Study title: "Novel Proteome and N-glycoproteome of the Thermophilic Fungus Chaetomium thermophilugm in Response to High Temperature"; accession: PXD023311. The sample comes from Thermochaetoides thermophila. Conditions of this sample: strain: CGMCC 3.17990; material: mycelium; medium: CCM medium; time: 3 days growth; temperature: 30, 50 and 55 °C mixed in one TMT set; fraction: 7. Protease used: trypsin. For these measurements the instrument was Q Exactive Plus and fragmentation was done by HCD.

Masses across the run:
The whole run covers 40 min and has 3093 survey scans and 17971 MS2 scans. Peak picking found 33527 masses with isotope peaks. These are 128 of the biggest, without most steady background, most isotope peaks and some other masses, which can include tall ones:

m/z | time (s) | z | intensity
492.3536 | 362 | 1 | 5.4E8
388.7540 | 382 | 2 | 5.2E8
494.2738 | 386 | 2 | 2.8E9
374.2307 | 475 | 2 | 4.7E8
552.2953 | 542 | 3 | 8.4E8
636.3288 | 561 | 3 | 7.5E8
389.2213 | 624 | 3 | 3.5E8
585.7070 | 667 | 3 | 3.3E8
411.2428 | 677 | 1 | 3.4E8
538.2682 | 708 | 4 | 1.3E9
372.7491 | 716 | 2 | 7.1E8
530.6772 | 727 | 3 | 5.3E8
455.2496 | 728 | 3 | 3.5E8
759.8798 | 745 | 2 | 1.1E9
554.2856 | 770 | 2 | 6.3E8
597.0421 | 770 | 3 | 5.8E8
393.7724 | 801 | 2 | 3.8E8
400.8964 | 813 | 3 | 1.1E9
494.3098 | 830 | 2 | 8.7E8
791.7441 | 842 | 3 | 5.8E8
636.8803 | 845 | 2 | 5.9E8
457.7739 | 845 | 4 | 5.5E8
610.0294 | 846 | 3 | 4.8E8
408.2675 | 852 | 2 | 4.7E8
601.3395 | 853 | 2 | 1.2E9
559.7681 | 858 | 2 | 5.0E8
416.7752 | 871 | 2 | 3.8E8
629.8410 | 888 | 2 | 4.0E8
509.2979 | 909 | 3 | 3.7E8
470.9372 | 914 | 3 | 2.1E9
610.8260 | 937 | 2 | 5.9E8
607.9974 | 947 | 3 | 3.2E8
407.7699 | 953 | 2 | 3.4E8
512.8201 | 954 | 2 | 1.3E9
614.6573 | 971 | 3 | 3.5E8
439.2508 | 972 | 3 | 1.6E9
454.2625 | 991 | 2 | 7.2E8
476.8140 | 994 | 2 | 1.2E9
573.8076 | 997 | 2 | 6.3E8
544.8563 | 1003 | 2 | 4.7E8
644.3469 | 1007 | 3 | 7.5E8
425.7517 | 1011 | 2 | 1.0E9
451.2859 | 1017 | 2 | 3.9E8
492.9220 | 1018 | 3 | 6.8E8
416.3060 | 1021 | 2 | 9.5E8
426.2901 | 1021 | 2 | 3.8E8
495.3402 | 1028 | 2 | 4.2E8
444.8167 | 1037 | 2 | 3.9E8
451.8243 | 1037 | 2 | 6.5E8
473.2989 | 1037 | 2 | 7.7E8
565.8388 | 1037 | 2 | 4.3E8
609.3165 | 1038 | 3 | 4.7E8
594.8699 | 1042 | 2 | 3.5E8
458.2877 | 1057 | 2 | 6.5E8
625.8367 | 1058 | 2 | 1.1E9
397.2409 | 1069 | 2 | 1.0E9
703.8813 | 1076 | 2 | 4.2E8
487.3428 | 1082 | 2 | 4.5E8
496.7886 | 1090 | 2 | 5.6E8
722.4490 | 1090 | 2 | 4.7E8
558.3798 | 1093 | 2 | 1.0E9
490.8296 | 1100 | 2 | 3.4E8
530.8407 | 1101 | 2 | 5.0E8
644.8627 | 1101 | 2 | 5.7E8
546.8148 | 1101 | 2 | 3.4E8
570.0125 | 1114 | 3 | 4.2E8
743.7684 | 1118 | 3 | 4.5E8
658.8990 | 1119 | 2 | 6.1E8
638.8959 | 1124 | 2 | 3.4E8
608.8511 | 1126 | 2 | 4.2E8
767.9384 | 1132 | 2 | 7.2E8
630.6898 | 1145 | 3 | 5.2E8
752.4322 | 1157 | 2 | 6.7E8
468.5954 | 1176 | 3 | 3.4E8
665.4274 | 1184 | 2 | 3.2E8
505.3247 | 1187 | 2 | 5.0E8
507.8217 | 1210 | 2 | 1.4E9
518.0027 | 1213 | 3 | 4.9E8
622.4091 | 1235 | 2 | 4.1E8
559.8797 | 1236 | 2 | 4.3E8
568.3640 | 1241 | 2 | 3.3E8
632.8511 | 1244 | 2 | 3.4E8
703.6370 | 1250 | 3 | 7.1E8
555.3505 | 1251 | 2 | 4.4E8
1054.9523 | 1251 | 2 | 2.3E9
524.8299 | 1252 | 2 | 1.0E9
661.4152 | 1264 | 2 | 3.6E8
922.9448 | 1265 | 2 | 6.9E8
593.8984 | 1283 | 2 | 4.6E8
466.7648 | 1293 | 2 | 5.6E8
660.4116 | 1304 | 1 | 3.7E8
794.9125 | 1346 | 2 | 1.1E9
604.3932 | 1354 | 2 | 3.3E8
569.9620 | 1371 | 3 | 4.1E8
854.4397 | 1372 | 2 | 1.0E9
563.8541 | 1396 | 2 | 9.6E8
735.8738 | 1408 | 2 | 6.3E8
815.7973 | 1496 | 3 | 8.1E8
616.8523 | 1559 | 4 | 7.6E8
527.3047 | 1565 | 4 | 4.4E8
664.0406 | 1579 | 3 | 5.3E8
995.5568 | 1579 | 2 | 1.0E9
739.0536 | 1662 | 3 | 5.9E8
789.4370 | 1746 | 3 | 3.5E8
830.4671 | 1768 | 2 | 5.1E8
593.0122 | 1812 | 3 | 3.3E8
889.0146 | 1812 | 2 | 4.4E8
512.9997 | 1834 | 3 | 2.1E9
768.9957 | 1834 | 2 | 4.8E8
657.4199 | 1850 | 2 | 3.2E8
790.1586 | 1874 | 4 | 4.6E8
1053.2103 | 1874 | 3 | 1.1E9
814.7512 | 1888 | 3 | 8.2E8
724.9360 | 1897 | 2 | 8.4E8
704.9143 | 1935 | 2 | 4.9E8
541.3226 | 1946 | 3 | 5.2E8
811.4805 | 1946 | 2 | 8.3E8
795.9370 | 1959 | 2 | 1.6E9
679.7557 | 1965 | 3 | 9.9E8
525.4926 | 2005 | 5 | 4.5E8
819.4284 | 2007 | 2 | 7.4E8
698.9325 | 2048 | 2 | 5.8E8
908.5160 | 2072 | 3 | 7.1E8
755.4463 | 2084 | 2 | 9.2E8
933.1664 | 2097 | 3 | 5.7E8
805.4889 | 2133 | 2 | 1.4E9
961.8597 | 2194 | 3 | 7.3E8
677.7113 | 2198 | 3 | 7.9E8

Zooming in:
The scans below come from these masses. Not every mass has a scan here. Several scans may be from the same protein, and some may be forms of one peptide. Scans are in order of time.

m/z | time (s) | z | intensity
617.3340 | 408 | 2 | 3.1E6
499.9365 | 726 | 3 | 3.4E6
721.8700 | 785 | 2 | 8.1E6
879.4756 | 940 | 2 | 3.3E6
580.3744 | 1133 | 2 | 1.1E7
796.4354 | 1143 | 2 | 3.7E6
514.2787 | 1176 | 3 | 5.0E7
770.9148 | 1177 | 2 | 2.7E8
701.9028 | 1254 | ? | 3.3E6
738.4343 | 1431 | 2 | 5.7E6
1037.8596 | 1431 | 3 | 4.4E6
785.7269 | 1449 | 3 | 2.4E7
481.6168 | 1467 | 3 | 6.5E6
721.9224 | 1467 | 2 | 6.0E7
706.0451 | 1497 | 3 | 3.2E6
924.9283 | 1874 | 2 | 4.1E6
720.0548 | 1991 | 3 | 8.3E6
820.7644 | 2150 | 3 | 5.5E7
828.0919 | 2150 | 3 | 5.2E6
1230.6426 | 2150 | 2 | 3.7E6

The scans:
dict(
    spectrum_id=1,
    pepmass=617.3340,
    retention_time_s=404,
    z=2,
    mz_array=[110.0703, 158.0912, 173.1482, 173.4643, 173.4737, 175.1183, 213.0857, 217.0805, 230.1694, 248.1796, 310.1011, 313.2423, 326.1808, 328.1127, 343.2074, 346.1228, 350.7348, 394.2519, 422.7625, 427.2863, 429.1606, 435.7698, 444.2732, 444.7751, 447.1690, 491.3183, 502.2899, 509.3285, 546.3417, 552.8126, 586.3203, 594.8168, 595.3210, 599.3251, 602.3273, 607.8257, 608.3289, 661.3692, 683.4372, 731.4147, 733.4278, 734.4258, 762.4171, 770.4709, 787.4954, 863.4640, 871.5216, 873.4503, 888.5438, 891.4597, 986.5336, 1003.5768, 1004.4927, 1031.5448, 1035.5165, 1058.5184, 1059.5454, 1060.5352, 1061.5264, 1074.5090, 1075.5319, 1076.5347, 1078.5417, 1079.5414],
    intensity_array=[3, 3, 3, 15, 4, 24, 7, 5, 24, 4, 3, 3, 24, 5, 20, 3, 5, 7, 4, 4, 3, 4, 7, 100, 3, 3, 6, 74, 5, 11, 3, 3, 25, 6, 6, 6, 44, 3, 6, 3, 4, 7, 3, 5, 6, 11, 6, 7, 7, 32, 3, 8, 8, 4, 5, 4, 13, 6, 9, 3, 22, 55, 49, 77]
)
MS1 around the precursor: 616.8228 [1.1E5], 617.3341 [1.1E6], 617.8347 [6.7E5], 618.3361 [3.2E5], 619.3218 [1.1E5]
Best hit: (+42.01)-STDTSK(+229.16)PAR [firm]
Source protein: Ribosome biogenesis regulatory protein homolog (HT_0057260, G0SCH6, Chaetomium thermophilum)
Annotation: [(158.0912, "y1-NH3"), (175.1183, "y1"), (213.0857, "b2-H2O"), (217.0805, "int. TD"), (230.1694, "tag ion"), (326.1808, "y3-NH3"), (328.1127, "b3-H2O"), (343.2074, "y3"), (346.1228, "b3"), (350.7348, "y4++"), (394.2519, "y5++"), (429.1606, "b4-H2O"), (435.7698, "y6-H2O++"), (444.7751, "y6++"), (447.1690, "b4"), (502.2899, "y7++"), (546.3417, "int. TSK(+229.16)"), (552.8126, "y8++"), (608.3289, "parent-H2O++"), (661.3692, "int. DTSK(+229.16)"), (683.4372, "y4-NH3"), (770.4709, "y5-NH3"), (787.4954, "y5"), (863.4640, "a6"), (871.5216, "y6-NH3"), (873.4503, "b6-H2O"), (888.5438, "y6"), (891.4597, "b6"), (1003.5768, "y7"), (1059.5454, "b8")]

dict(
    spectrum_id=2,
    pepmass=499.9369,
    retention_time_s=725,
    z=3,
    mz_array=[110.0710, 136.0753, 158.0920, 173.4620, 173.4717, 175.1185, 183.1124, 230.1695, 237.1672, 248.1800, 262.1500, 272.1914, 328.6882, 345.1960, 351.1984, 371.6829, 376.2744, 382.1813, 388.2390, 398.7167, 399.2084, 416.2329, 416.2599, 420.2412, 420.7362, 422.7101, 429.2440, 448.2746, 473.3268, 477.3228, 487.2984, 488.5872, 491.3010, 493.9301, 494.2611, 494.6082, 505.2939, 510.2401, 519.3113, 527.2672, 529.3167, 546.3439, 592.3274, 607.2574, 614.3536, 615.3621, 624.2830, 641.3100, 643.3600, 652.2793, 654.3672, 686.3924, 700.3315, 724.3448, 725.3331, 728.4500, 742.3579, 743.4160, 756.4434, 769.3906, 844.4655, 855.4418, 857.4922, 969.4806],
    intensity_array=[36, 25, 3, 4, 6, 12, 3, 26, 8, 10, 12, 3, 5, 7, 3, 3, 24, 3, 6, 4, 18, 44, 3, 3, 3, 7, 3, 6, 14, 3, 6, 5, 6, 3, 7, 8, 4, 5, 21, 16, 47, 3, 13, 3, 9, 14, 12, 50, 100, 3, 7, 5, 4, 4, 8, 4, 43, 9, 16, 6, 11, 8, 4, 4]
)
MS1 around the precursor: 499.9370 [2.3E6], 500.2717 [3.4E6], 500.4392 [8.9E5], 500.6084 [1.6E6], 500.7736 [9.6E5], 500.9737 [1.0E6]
Best hit: (+229.16)-DALNLTNQHSR [firm]
Source protein: Putative 60S ribosomal protein (CTHT_0070250, G0SHJ6, Chaetomium thermophilum)
Annotation: [(110.0710, "imm(H)"), (158.0920, "y1-NH3"), (175.1185, "y1"), (230.1695, "tag ion"), (262.1500, "y2"), (345.1960, "b1"), (371.6829, "y6++"), (382.1813, "y3-NH3"), (388.2390, "a2"), (399.2084, "y3"), (416.2329, "b2"), (493.9301, "parent-H2O+++"), (494.2611, "parent-NH3+++"), (510.2401, "y4-NH3"), (527.2672, "y4"), (529.3167, "b3"), (615.3621, "a4"), (624.2830, "y5-NH3"), (641.3100, "y5"), (643.3600, "b4"), (724.3448, "y6-H2O"), (725.3331, "y6-NH3"), (728.4500, "a5"), (742.3579, "y6"), (756.4434, "b5"), (855.4418, "y7"), (857.4922, "b6"), (969.4806, "y8")]
Likely co-fragmented peptide: (+229.16)-FAAHTGAQAIAGR [z=3] - y4 416.2599, b2 448.2746, y5 487.2984, b3 519.3113, y7 686.3924, y8 743.4160, y9 844.4655

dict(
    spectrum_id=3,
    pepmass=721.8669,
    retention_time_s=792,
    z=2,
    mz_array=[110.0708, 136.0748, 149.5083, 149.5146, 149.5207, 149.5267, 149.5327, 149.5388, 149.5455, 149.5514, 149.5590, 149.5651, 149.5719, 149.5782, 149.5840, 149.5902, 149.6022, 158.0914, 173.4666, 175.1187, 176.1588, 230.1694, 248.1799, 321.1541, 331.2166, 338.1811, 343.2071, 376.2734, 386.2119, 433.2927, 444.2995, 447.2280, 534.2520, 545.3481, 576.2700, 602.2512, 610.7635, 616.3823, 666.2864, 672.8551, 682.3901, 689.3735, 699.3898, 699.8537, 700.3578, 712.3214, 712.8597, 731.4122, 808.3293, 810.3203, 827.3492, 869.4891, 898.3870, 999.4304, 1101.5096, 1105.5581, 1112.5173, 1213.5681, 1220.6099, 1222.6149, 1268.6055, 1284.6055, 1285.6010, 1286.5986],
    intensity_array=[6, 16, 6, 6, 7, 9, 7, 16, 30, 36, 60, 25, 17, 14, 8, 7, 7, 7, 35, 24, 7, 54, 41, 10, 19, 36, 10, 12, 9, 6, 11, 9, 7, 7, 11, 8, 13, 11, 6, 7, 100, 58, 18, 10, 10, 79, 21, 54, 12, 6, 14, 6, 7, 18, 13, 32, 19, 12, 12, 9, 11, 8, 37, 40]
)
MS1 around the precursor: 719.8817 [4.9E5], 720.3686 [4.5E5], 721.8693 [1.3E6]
Best hit: (+229.16)-TITAN(+0.98)GTSEYR [firm]
Source protein: Structural maintenance of chromosomes protein (CTHT_0066330, G0SGH3, Chaetomium thermophilum)
Annotation: [(136.0748, "imm(Y)"), (158.0914, "y1-NH3"), (175.1187, "y1"), (230.1694, "tag ion"), (321.1541, "y2-NH3"), (331.2166, "b1"), (338.1811, "y2"), (444.2995, "b2"), (545.3481, "b3"), (616.3823, "b4"), (712.3214, "y6"), (712.8597, "parent-H2O++"), (731.4122, "b5"), (810.3203, "y7-NH3"), (827.3492, "y7"), (898.3870, "y8"), (999.4304, "y9"), (1105.5581, "b9"), (1112.5173, "y10"), (1268.6055, "b10")]

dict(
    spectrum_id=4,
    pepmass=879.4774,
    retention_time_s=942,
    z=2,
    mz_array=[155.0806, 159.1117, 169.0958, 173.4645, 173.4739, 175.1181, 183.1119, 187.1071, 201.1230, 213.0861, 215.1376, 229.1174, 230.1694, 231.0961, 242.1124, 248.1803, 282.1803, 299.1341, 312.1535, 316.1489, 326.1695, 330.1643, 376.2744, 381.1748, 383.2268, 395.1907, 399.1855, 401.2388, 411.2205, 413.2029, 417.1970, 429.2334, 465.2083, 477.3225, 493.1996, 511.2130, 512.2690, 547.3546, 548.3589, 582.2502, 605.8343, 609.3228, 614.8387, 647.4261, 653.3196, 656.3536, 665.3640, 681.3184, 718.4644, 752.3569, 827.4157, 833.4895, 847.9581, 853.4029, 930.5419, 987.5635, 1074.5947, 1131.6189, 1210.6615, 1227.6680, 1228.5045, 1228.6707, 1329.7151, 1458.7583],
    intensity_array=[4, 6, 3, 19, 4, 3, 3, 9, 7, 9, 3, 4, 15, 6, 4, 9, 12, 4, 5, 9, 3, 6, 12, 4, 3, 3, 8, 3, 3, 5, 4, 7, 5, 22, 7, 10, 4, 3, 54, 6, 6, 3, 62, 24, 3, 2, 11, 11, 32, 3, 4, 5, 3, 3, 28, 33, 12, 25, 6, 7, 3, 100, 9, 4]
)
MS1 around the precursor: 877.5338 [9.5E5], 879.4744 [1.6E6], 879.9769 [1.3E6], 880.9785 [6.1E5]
Best hit: ISVETPGSGPDAVATK(+229.16) [firm]
Source protein: rRNA 2'-O-methyltransferase fibrillarin (CTHT_0067980, G0SGY2, Chaetomium thermophilum)
Annotation: [(155.0806, "int. PG"), (159.1117, "int. SV-CO"), (169.0958, "int. SV-H2O"), (183.1119, "b2-H2O"), (187.1071, "int. SV"), (201.1230, "b2"), (213.0861, "int. PD"), (229.1174, "int. VE"), (230.1694, "tag ion"), (231.0961, "int. ET"), (242.1124, "int. PGS"), (282.1803, "b3-H2O"), (299.1341, "int. PGSG"), (312.1535, "int. VET-H2O"), (316.1489, "int. SVE"), (330.1643, "int. VET"), (376.2744, "y1"), (401.2388, "a4"), (411.2205, "b4-H2O"), (417.1970, "int. SVET"), (429.2334, "b4"), (477.3225, "y2"), (511.2130, "int. PGSGPD"), (512.2690, "b5-H2O"), (548.3589, "y3"), (605.8343, "y11-H2O++"), (609.3228, "b6-H2O"), (614.8387, "y11++"), (647.4261, "y4"), (656.3536, "y12-H2O++"), (665.3640, "y12++"), (718.4644, "y5"), (833.4895, "y6"), (930.5419, "y7"), (987.5635, "y8"), (1074.5947, "y9"), (1131.6189, "y10"), (1210.6615, "y11-H2O"), (1228.6707, "y11"), (1329.7151, "y12"), (1458.7583, "y13")]

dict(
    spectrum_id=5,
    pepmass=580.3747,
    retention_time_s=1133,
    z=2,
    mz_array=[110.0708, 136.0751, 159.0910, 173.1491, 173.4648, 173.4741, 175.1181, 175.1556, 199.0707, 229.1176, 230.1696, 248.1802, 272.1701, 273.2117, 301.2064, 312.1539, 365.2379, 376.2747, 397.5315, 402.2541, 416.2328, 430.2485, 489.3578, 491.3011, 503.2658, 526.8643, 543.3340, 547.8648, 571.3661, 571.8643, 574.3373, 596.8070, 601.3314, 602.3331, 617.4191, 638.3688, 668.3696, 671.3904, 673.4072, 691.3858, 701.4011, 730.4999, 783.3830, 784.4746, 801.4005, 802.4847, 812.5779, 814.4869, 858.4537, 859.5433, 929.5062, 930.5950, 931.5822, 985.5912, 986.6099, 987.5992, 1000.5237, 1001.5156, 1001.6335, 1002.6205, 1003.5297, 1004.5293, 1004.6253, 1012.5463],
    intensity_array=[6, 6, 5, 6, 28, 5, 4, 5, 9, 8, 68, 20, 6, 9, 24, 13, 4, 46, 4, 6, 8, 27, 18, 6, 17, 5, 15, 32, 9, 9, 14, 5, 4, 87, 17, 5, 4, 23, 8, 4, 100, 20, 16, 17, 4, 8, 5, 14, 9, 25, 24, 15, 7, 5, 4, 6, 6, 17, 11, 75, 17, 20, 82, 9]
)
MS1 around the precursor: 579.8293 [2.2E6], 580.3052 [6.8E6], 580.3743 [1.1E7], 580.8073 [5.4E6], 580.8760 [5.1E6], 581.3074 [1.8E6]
Best hit: (+229.16)-AELAAVK(+229.16) [fair]
Source protein: peptidylprolyl isomerase (CTHT_0046150, G0S9J9, Chaetomium thermophilum), if the peptide is right
Annotation: [(230.1696, "tag ion"), (273.2117, "a1"), (301.2064, "b1"), (376.2747, "y1"), (402.2541, "a2"), (430.2485, "b2"), (543.3340, "b3"), (571.3661, "parent-H2O++"), (571.8643, "parent-NH3++"), (617.4191, "y4"), (730.4999, "y5"), (784.4746, "b6"), (859.5433, "y6")]

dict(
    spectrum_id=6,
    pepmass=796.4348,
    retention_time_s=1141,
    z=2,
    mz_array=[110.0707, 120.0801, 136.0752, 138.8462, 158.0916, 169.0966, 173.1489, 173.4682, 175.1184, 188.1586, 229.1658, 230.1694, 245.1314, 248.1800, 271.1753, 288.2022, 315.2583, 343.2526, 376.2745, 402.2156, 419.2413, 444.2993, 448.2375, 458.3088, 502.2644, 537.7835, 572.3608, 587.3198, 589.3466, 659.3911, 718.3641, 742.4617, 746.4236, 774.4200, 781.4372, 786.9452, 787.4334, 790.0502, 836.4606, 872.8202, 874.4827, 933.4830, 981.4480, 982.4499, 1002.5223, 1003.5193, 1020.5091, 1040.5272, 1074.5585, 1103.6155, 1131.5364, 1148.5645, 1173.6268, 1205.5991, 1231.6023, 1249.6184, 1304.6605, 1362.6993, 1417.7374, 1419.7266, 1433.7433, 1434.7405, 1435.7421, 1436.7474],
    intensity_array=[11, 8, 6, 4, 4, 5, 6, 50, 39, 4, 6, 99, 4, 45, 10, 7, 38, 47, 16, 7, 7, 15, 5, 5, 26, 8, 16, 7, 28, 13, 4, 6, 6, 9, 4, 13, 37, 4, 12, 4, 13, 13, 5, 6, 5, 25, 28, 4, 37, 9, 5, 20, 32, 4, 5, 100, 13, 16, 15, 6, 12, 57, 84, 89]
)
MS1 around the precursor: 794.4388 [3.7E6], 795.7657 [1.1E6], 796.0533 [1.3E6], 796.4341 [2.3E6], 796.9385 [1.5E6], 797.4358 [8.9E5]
Best hit: (+229.16)-ITQSSQEAVMLR [firm]
Source protein: Structural maintenance of chromosomes protein (CTHT_0066330, G0SGH3, Chaetomium thermophilum)
Annotation: [(158.0916, "y1-NH3"), (175.1184, "y1"), (230.1694, "tag ion"), (245.1314, "int. ML"), (271.1753, "y2-NH3"), (288.2022, "y2"), (315.2583, "a1"), (343.2526, "b1"), (402.2156, "y3-NH3"), (419.2413, "y3"), (444.2993, "b2"), (572.3608, "b3"), (589.3466, "y5"), (659.3911, "b4"), (746.4236, "b5"), (787.4334, "parent-H2O++"), (874.4827, "b6"), (933.4830, "y8"), (1003.5193, "b7"), (1020.5091, "y9"), (1074.5585, "b8"), (1131.5364, "y10-NH3"), (1148.5645, "y10"), (1173.6268, "b9"), (1231.6023, "y11-H2O"), (1249.6184, "y11"), (1304.6605, "b10"), (1417.7374, "b11")]

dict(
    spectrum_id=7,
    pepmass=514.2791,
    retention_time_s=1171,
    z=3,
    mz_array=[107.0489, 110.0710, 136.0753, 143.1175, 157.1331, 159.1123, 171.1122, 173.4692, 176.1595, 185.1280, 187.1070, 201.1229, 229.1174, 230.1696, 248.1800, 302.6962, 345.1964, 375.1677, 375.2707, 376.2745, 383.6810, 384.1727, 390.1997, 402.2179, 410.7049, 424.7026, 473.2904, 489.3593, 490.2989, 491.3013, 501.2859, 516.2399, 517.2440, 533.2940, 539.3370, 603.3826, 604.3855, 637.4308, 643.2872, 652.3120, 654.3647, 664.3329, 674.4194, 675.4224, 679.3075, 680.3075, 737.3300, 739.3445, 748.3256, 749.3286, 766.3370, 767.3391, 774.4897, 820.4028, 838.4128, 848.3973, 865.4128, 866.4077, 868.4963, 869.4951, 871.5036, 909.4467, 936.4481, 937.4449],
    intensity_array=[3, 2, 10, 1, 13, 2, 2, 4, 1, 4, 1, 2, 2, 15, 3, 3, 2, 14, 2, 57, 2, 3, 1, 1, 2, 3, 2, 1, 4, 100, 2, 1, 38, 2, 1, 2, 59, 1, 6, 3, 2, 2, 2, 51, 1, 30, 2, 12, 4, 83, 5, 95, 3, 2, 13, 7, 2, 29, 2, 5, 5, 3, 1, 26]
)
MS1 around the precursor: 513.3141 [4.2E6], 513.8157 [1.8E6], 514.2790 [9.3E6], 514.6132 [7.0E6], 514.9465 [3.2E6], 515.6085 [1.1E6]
Best hit: (+229.16)-DGDYSVALDK(+229.16) [firm]
Source protein: peptidylprolyl isomerase (CTHT_0046150, G0S9J9, Chaetomium thermophilum)
Annotation: [(136.0753, "imm(Y)"), (143.1175, "int. VA-CO"), (157.1331, "int. AL-CO"), (159.1123, "int. SV-CO"), (171.1122, "int. VA"), (185.1280, "int. AL"), (187.1070, "int. SV"), (201.1229, "int. LD-CO"), (229.1174, "int. LD"), (230.1696, "tag ion"), (302.6962, "y3++"), (345.1964, "b1"), (376.2745, "y1"), (402.2179, "b2"), (473.2904, "y2-H2O"), (491.3013, "y2"), (517.2440, "b3"), (604.3855, "y3"), (652.3120, "a4"), (675.4224, "y4"), (680.3075, "b4"), (739.3445, "a5"), (749.3286, "b5-H2O"), (767.3391, "b5"), (774.4897, "y5"), (838.4128, "a6"), (848.3973, "b6-H2O"), (866.4077, "b6"), (909.4467, "a7"), (937.4449, "b7")]

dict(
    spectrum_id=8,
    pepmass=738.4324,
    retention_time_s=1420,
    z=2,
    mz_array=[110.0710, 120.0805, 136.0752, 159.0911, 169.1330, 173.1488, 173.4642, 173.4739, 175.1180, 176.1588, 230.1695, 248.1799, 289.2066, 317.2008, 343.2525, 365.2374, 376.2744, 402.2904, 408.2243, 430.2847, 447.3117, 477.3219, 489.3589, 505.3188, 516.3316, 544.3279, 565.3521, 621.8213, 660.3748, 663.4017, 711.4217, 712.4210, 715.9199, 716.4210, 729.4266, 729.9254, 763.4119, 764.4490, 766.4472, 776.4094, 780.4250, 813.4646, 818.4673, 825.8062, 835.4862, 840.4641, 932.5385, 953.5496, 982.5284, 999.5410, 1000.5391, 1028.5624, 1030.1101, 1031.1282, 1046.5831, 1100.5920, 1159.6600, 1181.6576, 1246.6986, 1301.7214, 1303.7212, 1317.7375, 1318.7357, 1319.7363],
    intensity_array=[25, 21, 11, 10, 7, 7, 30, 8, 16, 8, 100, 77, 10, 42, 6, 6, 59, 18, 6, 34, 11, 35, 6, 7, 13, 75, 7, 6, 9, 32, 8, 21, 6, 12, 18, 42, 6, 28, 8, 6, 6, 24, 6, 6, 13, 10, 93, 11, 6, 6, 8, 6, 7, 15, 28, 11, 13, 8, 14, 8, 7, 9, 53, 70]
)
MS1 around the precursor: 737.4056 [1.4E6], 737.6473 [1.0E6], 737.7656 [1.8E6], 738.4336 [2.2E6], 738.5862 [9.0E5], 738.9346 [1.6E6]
Best hit: (+229.16)-SINPATWTK(+229.16) [firm]
Source protein: leucine--tRNA ligase (CTHT_0067600, G0SGU5, Chaetomium thermophilum)
Annotation: [(159.0911, "imm(W)"), (230.1695, "tag ion"), (289.2066, "a1"), (317.2008, "b1"), (376.2744, "y1"), (402.2904, "a2"), (430.2847, "b2"), (477.3219, "y2"), (516.3316, "a3"), (544.3279, "b3"), (663.4017, "y3"), (712.4210, "b5"), (729.4266, "parent-H2O++"), (729.9254, "parent-NH3++"), (764.4490, "y4"), (813.4646, "b6"), (835.4862, "y5"), (932.5385, "y6"), (999.5410, "b7"), (1028.5624, "y7-H2O"), (1046.5831, "y7"), (1100.5920, "b8"), (1159.6600, "y8")]

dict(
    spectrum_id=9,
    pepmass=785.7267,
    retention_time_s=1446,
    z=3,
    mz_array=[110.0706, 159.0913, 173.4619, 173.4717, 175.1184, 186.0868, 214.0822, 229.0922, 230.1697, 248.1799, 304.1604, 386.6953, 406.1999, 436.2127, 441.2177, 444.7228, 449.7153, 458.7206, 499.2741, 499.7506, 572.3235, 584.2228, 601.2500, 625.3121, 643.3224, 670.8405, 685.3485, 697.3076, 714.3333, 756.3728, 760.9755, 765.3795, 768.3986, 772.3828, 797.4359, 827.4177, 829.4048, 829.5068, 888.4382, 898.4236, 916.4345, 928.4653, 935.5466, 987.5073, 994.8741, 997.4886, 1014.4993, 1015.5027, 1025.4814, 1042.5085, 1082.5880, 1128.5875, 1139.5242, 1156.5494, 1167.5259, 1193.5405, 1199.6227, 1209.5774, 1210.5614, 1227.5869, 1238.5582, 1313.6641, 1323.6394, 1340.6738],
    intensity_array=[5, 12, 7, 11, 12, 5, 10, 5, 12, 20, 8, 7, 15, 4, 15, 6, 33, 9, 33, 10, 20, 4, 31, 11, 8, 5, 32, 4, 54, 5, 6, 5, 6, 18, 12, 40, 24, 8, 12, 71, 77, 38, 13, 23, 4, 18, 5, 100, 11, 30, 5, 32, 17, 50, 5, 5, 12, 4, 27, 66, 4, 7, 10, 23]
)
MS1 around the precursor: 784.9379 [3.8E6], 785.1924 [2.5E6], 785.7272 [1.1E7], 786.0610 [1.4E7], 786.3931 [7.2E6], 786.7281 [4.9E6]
Best hit: no peptide assigned

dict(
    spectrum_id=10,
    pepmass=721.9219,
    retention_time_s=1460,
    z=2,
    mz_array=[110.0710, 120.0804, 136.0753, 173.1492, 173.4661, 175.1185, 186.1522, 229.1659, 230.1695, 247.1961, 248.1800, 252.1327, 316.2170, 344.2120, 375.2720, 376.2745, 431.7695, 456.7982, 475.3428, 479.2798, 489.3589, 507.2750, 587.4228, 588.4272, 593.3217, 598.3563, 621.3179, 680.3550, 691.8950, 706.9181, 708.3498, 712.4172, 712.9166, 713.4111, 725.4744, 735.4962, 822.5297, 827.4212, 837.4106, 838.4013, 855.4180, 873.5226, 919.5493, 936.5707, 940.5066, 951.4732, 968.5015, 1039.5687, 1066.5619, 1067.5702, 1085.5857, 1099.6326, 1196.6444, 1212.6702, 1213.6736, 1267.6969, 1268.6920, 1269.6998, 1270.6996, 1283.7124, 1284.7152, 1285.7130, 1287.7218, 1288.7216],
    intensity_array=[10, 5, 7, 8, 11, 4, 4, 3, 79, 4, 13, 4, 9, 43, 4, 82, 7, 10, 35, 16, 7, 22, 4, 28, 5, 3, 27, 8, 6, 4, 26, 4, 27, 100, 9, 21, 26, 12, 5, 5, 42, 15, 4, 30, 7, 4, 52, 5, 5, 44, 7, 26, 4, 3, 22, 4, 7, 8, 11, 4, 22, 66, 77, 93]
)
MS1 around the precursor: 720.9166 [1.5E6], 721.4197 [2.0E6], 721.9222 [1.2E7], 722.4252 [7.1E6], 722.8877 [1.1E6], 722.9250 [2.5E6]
Best hit: (+229.16)-NYNSFLVK(+229.16) [firm]
Source protein: Putative 60S ribosomal protein (CTHT_0070250, G0SHJ6, Chaetomium thermophilum)
Annotation: [(120.0804, "imm(F)"), (136.0753, "imm(Y)"), (230.1695, "tag ion"), (316.2170, "a1"), (344.2120, "b1"), (376.2745, "y1"), (475.3428, "y2"), (479.2798, "a2"), (507.2750, "b2"), (588.4272, "y3"), (593.3217, "a3"), (621.3179, "b3"), (680.3550, "a4"), (708.3498, "b4"), (712.9166, "parent-H2O++"), (713.4111, "parent-NH3++"), (735.4962, "y4"), (822.5297, "y5"), (827.4212, "a5"), (837.4106, "b5-H2O"), (855.4180, "b5"), (919.5493, "y6-NH3"), (936.5707, "y6"), (940.5066, "a6"), (951.4732, "b6-NH3"), (968.5015, "b6"), (1039.5687, "a7"), (1067.5702, "b7"), (1099.6326, "y7")]

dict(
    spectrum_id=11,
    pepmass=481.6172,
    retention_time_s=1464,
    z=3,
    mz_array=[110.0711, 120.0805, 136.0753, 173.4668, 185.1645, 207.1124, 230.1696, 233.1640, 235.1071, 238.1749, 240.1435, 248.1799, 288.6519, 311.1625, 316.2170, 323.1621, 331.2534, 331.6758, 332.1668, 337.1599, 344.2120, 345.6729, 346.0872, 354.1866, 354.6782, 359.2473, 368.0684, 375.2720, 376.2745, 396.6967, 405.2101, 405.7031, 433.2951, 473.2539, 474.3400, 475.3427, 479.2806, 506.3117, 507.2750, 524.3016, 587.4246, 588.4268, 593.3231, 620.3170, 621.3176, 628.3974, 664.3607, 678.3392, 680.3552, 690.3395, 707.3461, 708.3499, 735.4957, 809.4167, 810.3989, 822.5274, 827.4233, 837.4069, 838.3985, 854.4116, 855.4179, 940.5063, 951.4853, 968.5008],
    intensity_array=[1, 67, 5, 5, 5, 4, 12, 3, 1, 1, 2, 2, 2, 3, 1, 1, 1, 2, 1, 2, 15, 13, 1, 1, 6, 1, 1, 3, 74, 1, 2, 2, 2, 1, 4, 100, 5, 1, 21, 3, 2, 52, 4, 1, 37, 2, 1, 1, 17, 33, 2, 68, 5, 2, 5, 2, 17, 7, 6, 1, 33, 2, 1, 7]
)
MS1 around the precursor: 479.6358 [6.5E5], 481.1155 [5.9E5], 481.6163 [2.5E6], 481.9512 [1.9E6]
The same neutral mass as scan 10, at another charge and at about the same time. The peaks in common include scan 10's b4, b5, b6, y1, y2, y3, y4 and y5.
Best hit: (+229.16)-NYNSFLVK(+229.16) [firm]
Source protein: Putative 60S ribosomal protein (CTHT_0070250, G0SHJ6, Chaetomium thermophilum)
Annotation: [(120.0805, "imm(F)"), (136.0753, "imm(Y)"), (207.1124, "int. SF-CO"), (230.1696, "tag ion"), (235.1071, "int. SF"), (238.1749, "y2++"), (316.2170, "a1"), (344.2120, "b1"), (359.2473, "y1-NH3"), (376.2745, "y1"), (475.3427, "y2"), (479.2806, "a2"), (507.2750, "b2"), (588.4268, "y3"), (593.3231, "a3"), (621.3176, "b3"), (680.3552, "a4"), (690.3395, "b4-H2O"), (708.3499, "b4"), (735.4957, "y4"), (822.5274, "y5"), (827.4233, "a5"), (837.4069, "b5-H2O"), (838.3985, "b5-NH3"), (855.4179, "b5"), (940.5063, "a6"), (968.5008, "b6")]

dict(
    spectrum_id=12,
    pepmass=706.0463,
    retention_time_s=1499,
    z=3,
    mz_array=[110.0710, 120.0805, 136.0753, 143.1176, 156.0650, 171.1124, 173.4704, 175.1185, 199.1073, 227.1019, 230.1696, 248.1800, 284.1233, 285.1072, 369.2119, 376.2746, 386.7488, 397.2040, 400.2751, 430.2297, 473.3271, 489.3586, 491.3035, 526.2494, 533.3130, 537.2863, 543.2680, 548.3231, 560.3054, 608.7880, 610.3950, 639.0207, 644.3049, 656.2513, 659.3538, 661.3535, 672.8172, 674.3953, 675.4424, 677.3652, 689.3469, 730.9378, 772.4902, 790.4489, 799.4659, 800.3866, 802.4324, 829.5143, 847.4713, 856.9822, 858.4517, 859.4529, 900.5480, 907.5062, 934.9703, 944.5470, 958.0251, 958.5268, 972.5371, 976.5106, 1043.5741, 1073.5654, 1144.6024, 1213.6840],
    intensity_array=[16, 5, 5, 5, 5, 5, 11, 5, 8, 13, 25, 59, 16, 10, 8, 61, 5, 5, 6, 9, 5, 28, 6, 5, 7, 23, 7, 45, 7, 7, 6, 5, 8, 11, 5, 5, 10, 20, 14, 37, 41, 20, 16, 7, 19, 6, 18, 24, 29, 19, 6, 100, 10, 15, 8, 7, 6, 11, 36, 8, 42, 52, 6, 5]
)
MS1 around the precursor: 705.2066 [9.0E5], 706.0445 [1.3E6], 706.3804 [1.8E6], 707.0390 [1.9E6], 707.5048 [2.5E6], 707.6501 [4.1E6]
Best hit: (+229.16)-AVC(+57.02)EIGIAPEGLEGDK(+229.16) [firm]
Source protein: leucine--tRNA ligase (CTHT_0067600, G0SGU5, Chaetomium thermophilum)
Annotation: [(143.1176, "int. IG-CO"), (171.1124, "int. IG"), (199.1073, "int. PE-CO"), (227.1019, "int. PE"), (230.1696, "tag ion"), (284.1233, "int. PEG"), (376.2746, "y1"), (400.2751, "b2"), (491.3035, "y2"), (526.2494, "int. PEGLE"), (537.2863, "y8++"), (548.3231, "y3"), (560.3054, "b3"), (659.3538, "y4-H2O"), (661.3535, "a4"), (677.3652, "y4"), (689.3469, "b4"), (790.4489, "y5"), (802.4324, "b5"), (847.4713, "y6"), (859.4529, "b6"), (944.5470, "a7"), (972.5371, "b7"), (976.5106, "y7"), (1043.5741, "b8"), (1073.5654, "y8"), (1144.6024, "y9")]

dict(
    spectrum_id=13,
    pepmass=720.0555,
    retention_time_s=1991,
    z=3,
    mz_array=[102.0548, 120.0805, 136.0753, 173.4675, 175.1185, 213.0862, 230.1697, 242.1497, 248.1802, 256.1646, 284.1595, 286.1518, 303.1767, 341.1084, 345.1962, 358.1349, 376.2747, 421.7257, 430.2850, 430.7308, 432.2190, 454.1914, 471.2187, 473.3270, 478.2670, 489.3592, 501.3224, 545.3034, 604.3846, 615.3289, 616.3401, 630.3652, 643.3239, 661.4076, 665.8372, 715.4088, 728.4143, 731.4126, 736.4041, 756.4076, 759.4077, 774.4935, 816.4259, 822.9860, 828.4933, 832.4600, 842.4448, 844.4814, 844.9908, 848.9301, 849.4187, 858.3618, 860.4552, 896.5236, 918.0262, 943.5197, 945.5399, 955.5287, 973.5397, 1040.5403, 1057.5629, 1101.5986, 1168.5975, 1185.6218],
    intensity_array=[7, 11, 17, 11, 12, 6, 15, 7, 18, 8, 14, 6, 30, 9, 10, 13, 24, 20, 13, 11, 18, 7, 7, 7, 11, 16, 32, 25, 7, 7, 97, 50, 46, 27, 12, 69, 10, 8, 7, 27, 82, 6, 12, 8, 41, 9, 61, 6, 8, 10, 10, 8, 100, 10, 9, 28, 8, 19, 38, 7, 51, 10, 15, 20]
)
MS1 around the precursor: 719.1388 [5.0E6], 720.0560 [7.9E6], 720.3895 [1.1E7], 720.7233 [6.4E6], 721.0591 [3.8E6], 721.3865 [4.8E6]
Best hit: (+229.16)-SIAEETLQNDLVALEQR [firm]
Source protein: Structural maintenance of chromosomes protein (CTHT_0066330, G0SGH3, Chaetomium thermophilum)
Annotation: [(102.0548, "imm(E)"), (175.1185, "y1"), (230.1697, "tag ion"), (242.1497, "int. LQ"), (286.1518, "y2-NH3"), (303.1767, "y2"), (358.1349, "int. QND"), (430.2850, "b2"), (432.2190, "y3"), (471.2187, "int. LQND"), (473.3270, "a3"), (501.3224, "b3"), (545.3034, "y4"), (616.3401, "y5"), (630.3652, "b4"), (715.4088, "y6"), (731.4126, "a5"), (759.4077, "b5"), (828.4933, "y7"), (832.4600, "a6"), (842.4448, "b6-H2O"), (860.4552, "b6"), (943.5197, "y8"), (945.5399, "a7"), (955.5287, "b7-H2O"), (973.5397, "b7"), (1040.5403, "y9-NH3"), (1057.5629, "y9"), (1101.5986, "b8"), (1168.5975, "y10-NH3"), (1185.6218, "y10")]

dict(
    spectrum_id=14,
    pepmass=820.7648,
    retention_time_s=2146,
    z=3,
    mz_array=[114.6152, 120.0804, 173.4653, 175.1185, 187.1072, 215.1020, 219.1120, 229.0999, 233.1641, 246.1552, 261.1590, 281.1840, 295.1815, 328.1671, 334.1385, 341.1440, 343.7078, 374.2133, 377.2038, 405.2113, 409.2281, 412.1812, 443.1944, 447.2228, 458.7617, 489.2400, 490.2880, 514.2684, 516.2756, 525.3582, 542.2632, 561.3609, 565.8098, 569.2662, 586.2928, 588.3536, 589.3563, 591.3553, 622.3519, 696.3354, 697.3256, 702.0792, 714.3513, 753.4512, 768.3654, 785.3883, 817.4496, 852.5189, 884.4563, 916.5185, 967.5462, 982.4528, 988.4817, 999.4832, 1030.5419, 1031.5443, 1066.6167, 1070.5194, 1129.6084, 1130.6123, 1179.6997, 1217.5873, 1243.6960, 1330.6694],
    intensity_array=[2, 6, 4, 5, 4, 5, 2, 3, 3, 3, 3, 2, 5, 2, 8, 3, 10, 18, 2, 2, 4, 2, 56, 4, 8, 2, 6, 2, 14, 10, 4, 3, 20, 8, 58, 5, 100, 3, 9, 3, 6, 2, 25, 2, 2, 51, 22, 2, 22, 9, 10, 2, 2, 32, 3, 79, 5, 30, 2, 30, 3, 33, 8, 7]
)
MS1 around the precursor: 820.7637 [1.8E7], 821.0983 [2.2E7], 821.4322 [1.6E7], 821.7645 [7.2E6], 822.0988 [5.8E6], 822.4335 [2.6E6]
Best hit: (+229.16)-M(+15.99)LVPMVDVIFADVAQPDQAR [firm]
Source protein: rRNA 2'-O-methyltransferase fibrillarin (CTHT_0067980, G0SGY2, Chaetomium thermophilum)
Annotation: [(120.0804, "imm(F)"), (175.1185, "y1"), (187.1072, "int. VD-CO"), (215.1020, "int. VD"), (219.1120, "int. FA"), (229.0999, "int. PM"), (233.1641, "int. IF-CO"), (246.1552, "y2"), (261.1590, "int. IF"), (328.1671, "int. VPM"), (334.1385, "int. FAD"), (341.1440, "int. QPD"), (374.2133, "y3"), (377.2038, "b1"), (412.1812, "int. AQPD"), (443.1944, "int. PMVD"), (447.2228, "int. IFAD"), (489.2400, "y4"), (490.2880, "b2"), (525.3582, "b3-CH4SO"), (542.2632, "int. PMVDV"), (561.3609, "a3"), (569.2662, "y5-NH3"), (586.2928, "y5"), (589.3563, "b3"), (696.3354, "y6-H2O"), (697.3256, "y6-NH3"), (714.3513, "y6"), (753.4512, "b5-CH4SO"), (768.3654, "y7-NH3"), (785.3883, "y7"), (817.4496, "b5"), (852.5189, "b6-CH4SO"), (884.4563, "y8"), (916.5185, "b6"), (967.5462, "b7-CH4SO"), (982.4528, "y9-NH3"), (999.4832, "y9"), (1031.5443, "b7"), (1066.6167, "b8-CH4SO"), (1070.5194, "y10"), (1130.6123, "b8"), (1179.6997, "b9-CH4SO"), (1217.5873, "y11"), (1243.6960, "b9"), (1330.6694, "y12")]

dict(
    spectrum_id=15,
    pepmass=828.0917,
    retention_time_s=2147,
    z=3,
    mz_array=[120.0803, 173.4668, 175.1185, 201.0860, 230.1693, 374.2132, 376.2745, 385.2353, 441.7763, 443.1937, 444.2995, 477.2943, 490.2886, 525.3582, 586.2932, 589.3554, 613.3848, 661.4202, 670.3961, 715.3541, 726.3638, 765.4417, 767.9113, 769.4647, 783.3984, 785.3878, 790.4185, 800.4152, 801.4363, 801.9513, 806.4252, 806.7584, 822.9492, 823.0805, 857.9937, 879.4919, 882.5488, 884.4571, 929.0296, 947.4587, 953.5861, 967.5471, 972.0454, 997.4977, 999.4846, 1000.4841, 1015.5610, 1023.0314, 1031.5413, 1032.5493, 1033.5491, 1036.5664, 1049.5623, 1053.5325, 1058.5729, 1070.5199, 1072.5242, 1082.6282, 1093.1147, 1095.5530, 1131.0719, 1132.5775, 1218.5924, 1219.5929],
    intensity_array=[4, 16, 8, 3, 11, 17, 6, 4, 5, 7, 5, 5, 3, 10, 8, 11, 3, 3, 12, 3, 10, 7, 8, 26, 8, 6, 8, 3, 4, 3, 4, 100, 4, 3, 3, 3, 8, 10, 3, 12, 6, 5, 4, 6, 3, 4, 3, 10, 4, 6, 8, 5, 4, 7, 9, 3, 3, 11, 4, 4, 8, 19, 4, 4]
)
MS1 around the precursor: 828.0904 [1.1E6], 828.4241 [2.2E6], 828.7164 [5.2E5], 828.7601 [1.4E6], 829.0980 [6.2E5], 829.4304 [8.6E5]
Best hit: not identified

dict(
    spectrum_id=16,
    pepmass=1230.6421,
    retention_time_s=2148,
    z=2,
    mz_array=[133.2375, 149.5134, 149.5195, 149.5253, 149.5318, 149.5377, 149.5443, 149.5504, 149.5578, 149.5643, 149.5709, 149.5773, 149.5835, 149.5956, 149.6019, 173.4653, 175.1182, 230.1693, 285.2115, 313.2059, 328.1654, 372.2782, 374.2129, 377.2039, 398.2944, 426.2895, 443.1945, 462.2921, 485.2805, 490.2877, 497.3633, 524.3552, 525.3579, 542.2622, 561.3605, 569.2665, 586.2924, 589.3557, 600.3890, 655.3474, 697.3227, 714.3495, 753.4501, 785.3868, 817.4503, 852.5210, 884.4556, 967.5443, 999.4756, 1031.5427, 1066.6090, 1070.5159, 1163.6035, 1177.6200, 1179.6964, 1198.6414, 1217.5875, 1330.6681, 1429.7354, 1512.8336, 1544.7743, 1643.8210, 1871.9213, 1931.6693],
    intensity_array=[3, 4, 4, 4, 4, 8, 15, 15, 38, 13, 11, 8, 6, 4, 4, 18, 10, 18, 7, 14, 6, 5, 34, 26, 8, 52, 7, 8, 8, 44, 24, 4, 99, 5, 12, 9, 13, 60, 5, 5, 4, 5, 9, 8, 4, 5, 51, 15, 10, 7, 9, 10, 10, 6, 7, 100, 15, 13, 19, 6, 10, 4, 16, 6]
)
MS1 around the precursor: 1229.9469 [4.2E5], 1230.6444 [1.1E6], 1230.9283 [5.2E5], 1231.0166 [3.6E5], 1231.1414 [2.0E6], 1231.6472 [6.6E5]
The same neutral mass as scan 14, in a different charge state and at about the same time. Shared peaks include that scan's y5, y6, y7, y8, y9, y10, y11 and y12.
Best hit: (+229.16)-M(+15.99)LVPMVDVIFADVAQPDQAR [firm]
Source protein: rRNA 2'-O-methyltransferase fibrillarin (CTHT_0067980, G0SGY2, Chaetomium thermophilum)
Annotation: [(175.1182, "y1"), (230.1693, "tag ion"), (328.1654, "int. VPM"), (374.2129, "y3"), (377.2039, "b1"), (426.2895, "b2-CH4SO"), (443.1945, "int. PMVD"), (462.2921, "a2"), (490.2877, "b2"), (525.3579, "b3-CH4SO"), (542.2622, "int. PMVDV"), (561.3605, "a3"), (569.2665, "y5-NH3"), (586.2924, "y5"), (589.3557, "b3"), (655.3474, "int. PMVDVI"), (697.3227, "y6-NH3"), (714.3495, "y6"), (753.4501, "b5-CH4SO"), (785.3868, "y7"), (817.4503, "b5"), (852.5210, "b6-CH4SO"), (884.4556, "y8"), (967.5443, "b7-CH4SO"), (999.4756, "y9"), (1031.5427, "b7"), (1066.6090, "b8-CH4SO"), (1070.5159, "y10"), (1179.6964, "b9-CH4SO"), (1198.6414, "parent-CH4SO++"), (1217.5875, "y11"), (1330.6681, "y12"), (1429.7354, "y13"), (1512.8336, "b12-CH4SO"), (1544.7743, "y14"), (1643.8210, "y15"), (1871.9213, "y17")]

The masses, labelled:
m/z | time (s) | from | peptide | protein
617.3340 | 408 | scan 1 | (+42.01)-STDTSK(+229.16)PAR | HT_0057260
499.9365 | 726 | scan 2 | (+229.16)-DALNLTNQHSR | Putative 60S ribosomal protein (G0SHJ6)
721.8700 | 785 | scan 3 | (+229.16)-TITAN(+0.98)GTSEYR | Structural maintenance of chromosomes protein (G0SGH3)
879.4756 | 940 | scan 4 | ISVETPGSGPDAVATK(+229.16) | rRNA 2'-O-methyltransferase fibrillarin (G0SGY2)
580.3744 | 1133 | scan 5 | (+229.16)-AELAAVK(+229.16) (uncertain) | peptidylprolyl isomerase (G0S9J9), if the peptide is right
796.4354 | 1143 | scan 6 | (+229.16)-ITQSSQEAVMLR | Structural maintenance of chromosomes protein (G0SGH3)
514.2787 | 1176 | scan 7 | (+229.16)-DGDYSVALDK(+229.16) | peptidylprolyl isomerase (G0S9J9)
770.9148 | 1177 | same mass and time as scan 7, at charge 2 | (+229.16)-DGDYSVALDK(+229.16) | peptidylprolyl isomerase (G0S9J9)
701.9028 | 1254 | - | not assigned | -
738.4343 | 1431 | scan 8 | (+229.16)-SINPATWTK(+229.16) | leucine--tRNA ligase (G0SGU5)
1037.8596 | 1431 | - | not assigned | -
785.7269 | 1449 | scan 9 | not assigned | -
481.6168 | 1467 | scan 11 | (+229.16)-NYNSFLVK(+229.16) | Putative 60S ribosomal protein (G0SHJ6)
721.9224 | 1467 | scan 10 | (+229.16)-NYNSFLVK(+229.16) | Putative 60S ribosomal protein (G0SHJ6)
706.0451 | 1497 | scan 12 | (+229.16)-AVC(+57.02)EIGIAPEGLEGDK(+229.16) | leucine--tRNA ligase (G0SGU5)
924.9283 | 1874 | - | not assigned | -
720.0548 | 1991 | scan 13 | (+229.16)-SIAEETLQNDLVALEQR | Structural maintenance of chromosomes protein (G0SGH3)
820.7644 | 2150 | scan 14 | (+229.16)-M(+15.99)LVPMVDVIFADVAQPDQAR | rRNA 2'-O-methyltransferase fibrillarin (G0SGY2)
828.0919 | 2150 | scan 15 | not assigned | -
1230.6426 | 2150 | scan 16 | (+229.16)-M(+15.99)LVPMVDVIFADVAQPDQAR | rRNA 2'-O-methyltransferase fibrillarin (G0SGY2)

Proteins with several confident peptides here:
- Scans 2, 10 and 11: 2 peptides of Putative 60S ribosomal protein (CTHT_0070250, G0SHJ6, Chaetomium thermophilum). These scans cover residues 15-22 and 31-41 of its 147 residues.
- Scans 3, 6 and 13: 3 peptides of Structural maintenance of chromosomes protein (CTHT_0066330, G0SGH3, Chaetomium thermophilum). These scans cover residues 136-146, 345-356 and 732-748 of its 1264 residues.
- Scans 4, 14 and 16: 2 peptides of rRNA 2'-O-methyltransferase fibrillarin (CTHT_0067980, G0SGY2, Chaetomium thermophilum). These scans cover residues 109-124 and 218-237 of its 313 residues.
- Scans 8 and 12: 2 peptides of leucine--tRNA ligase (CTHT_0067600, G0SGU5, Chaetomium thermophilum). These scans cover residues 134-142 and 896-911 of its 941 residues.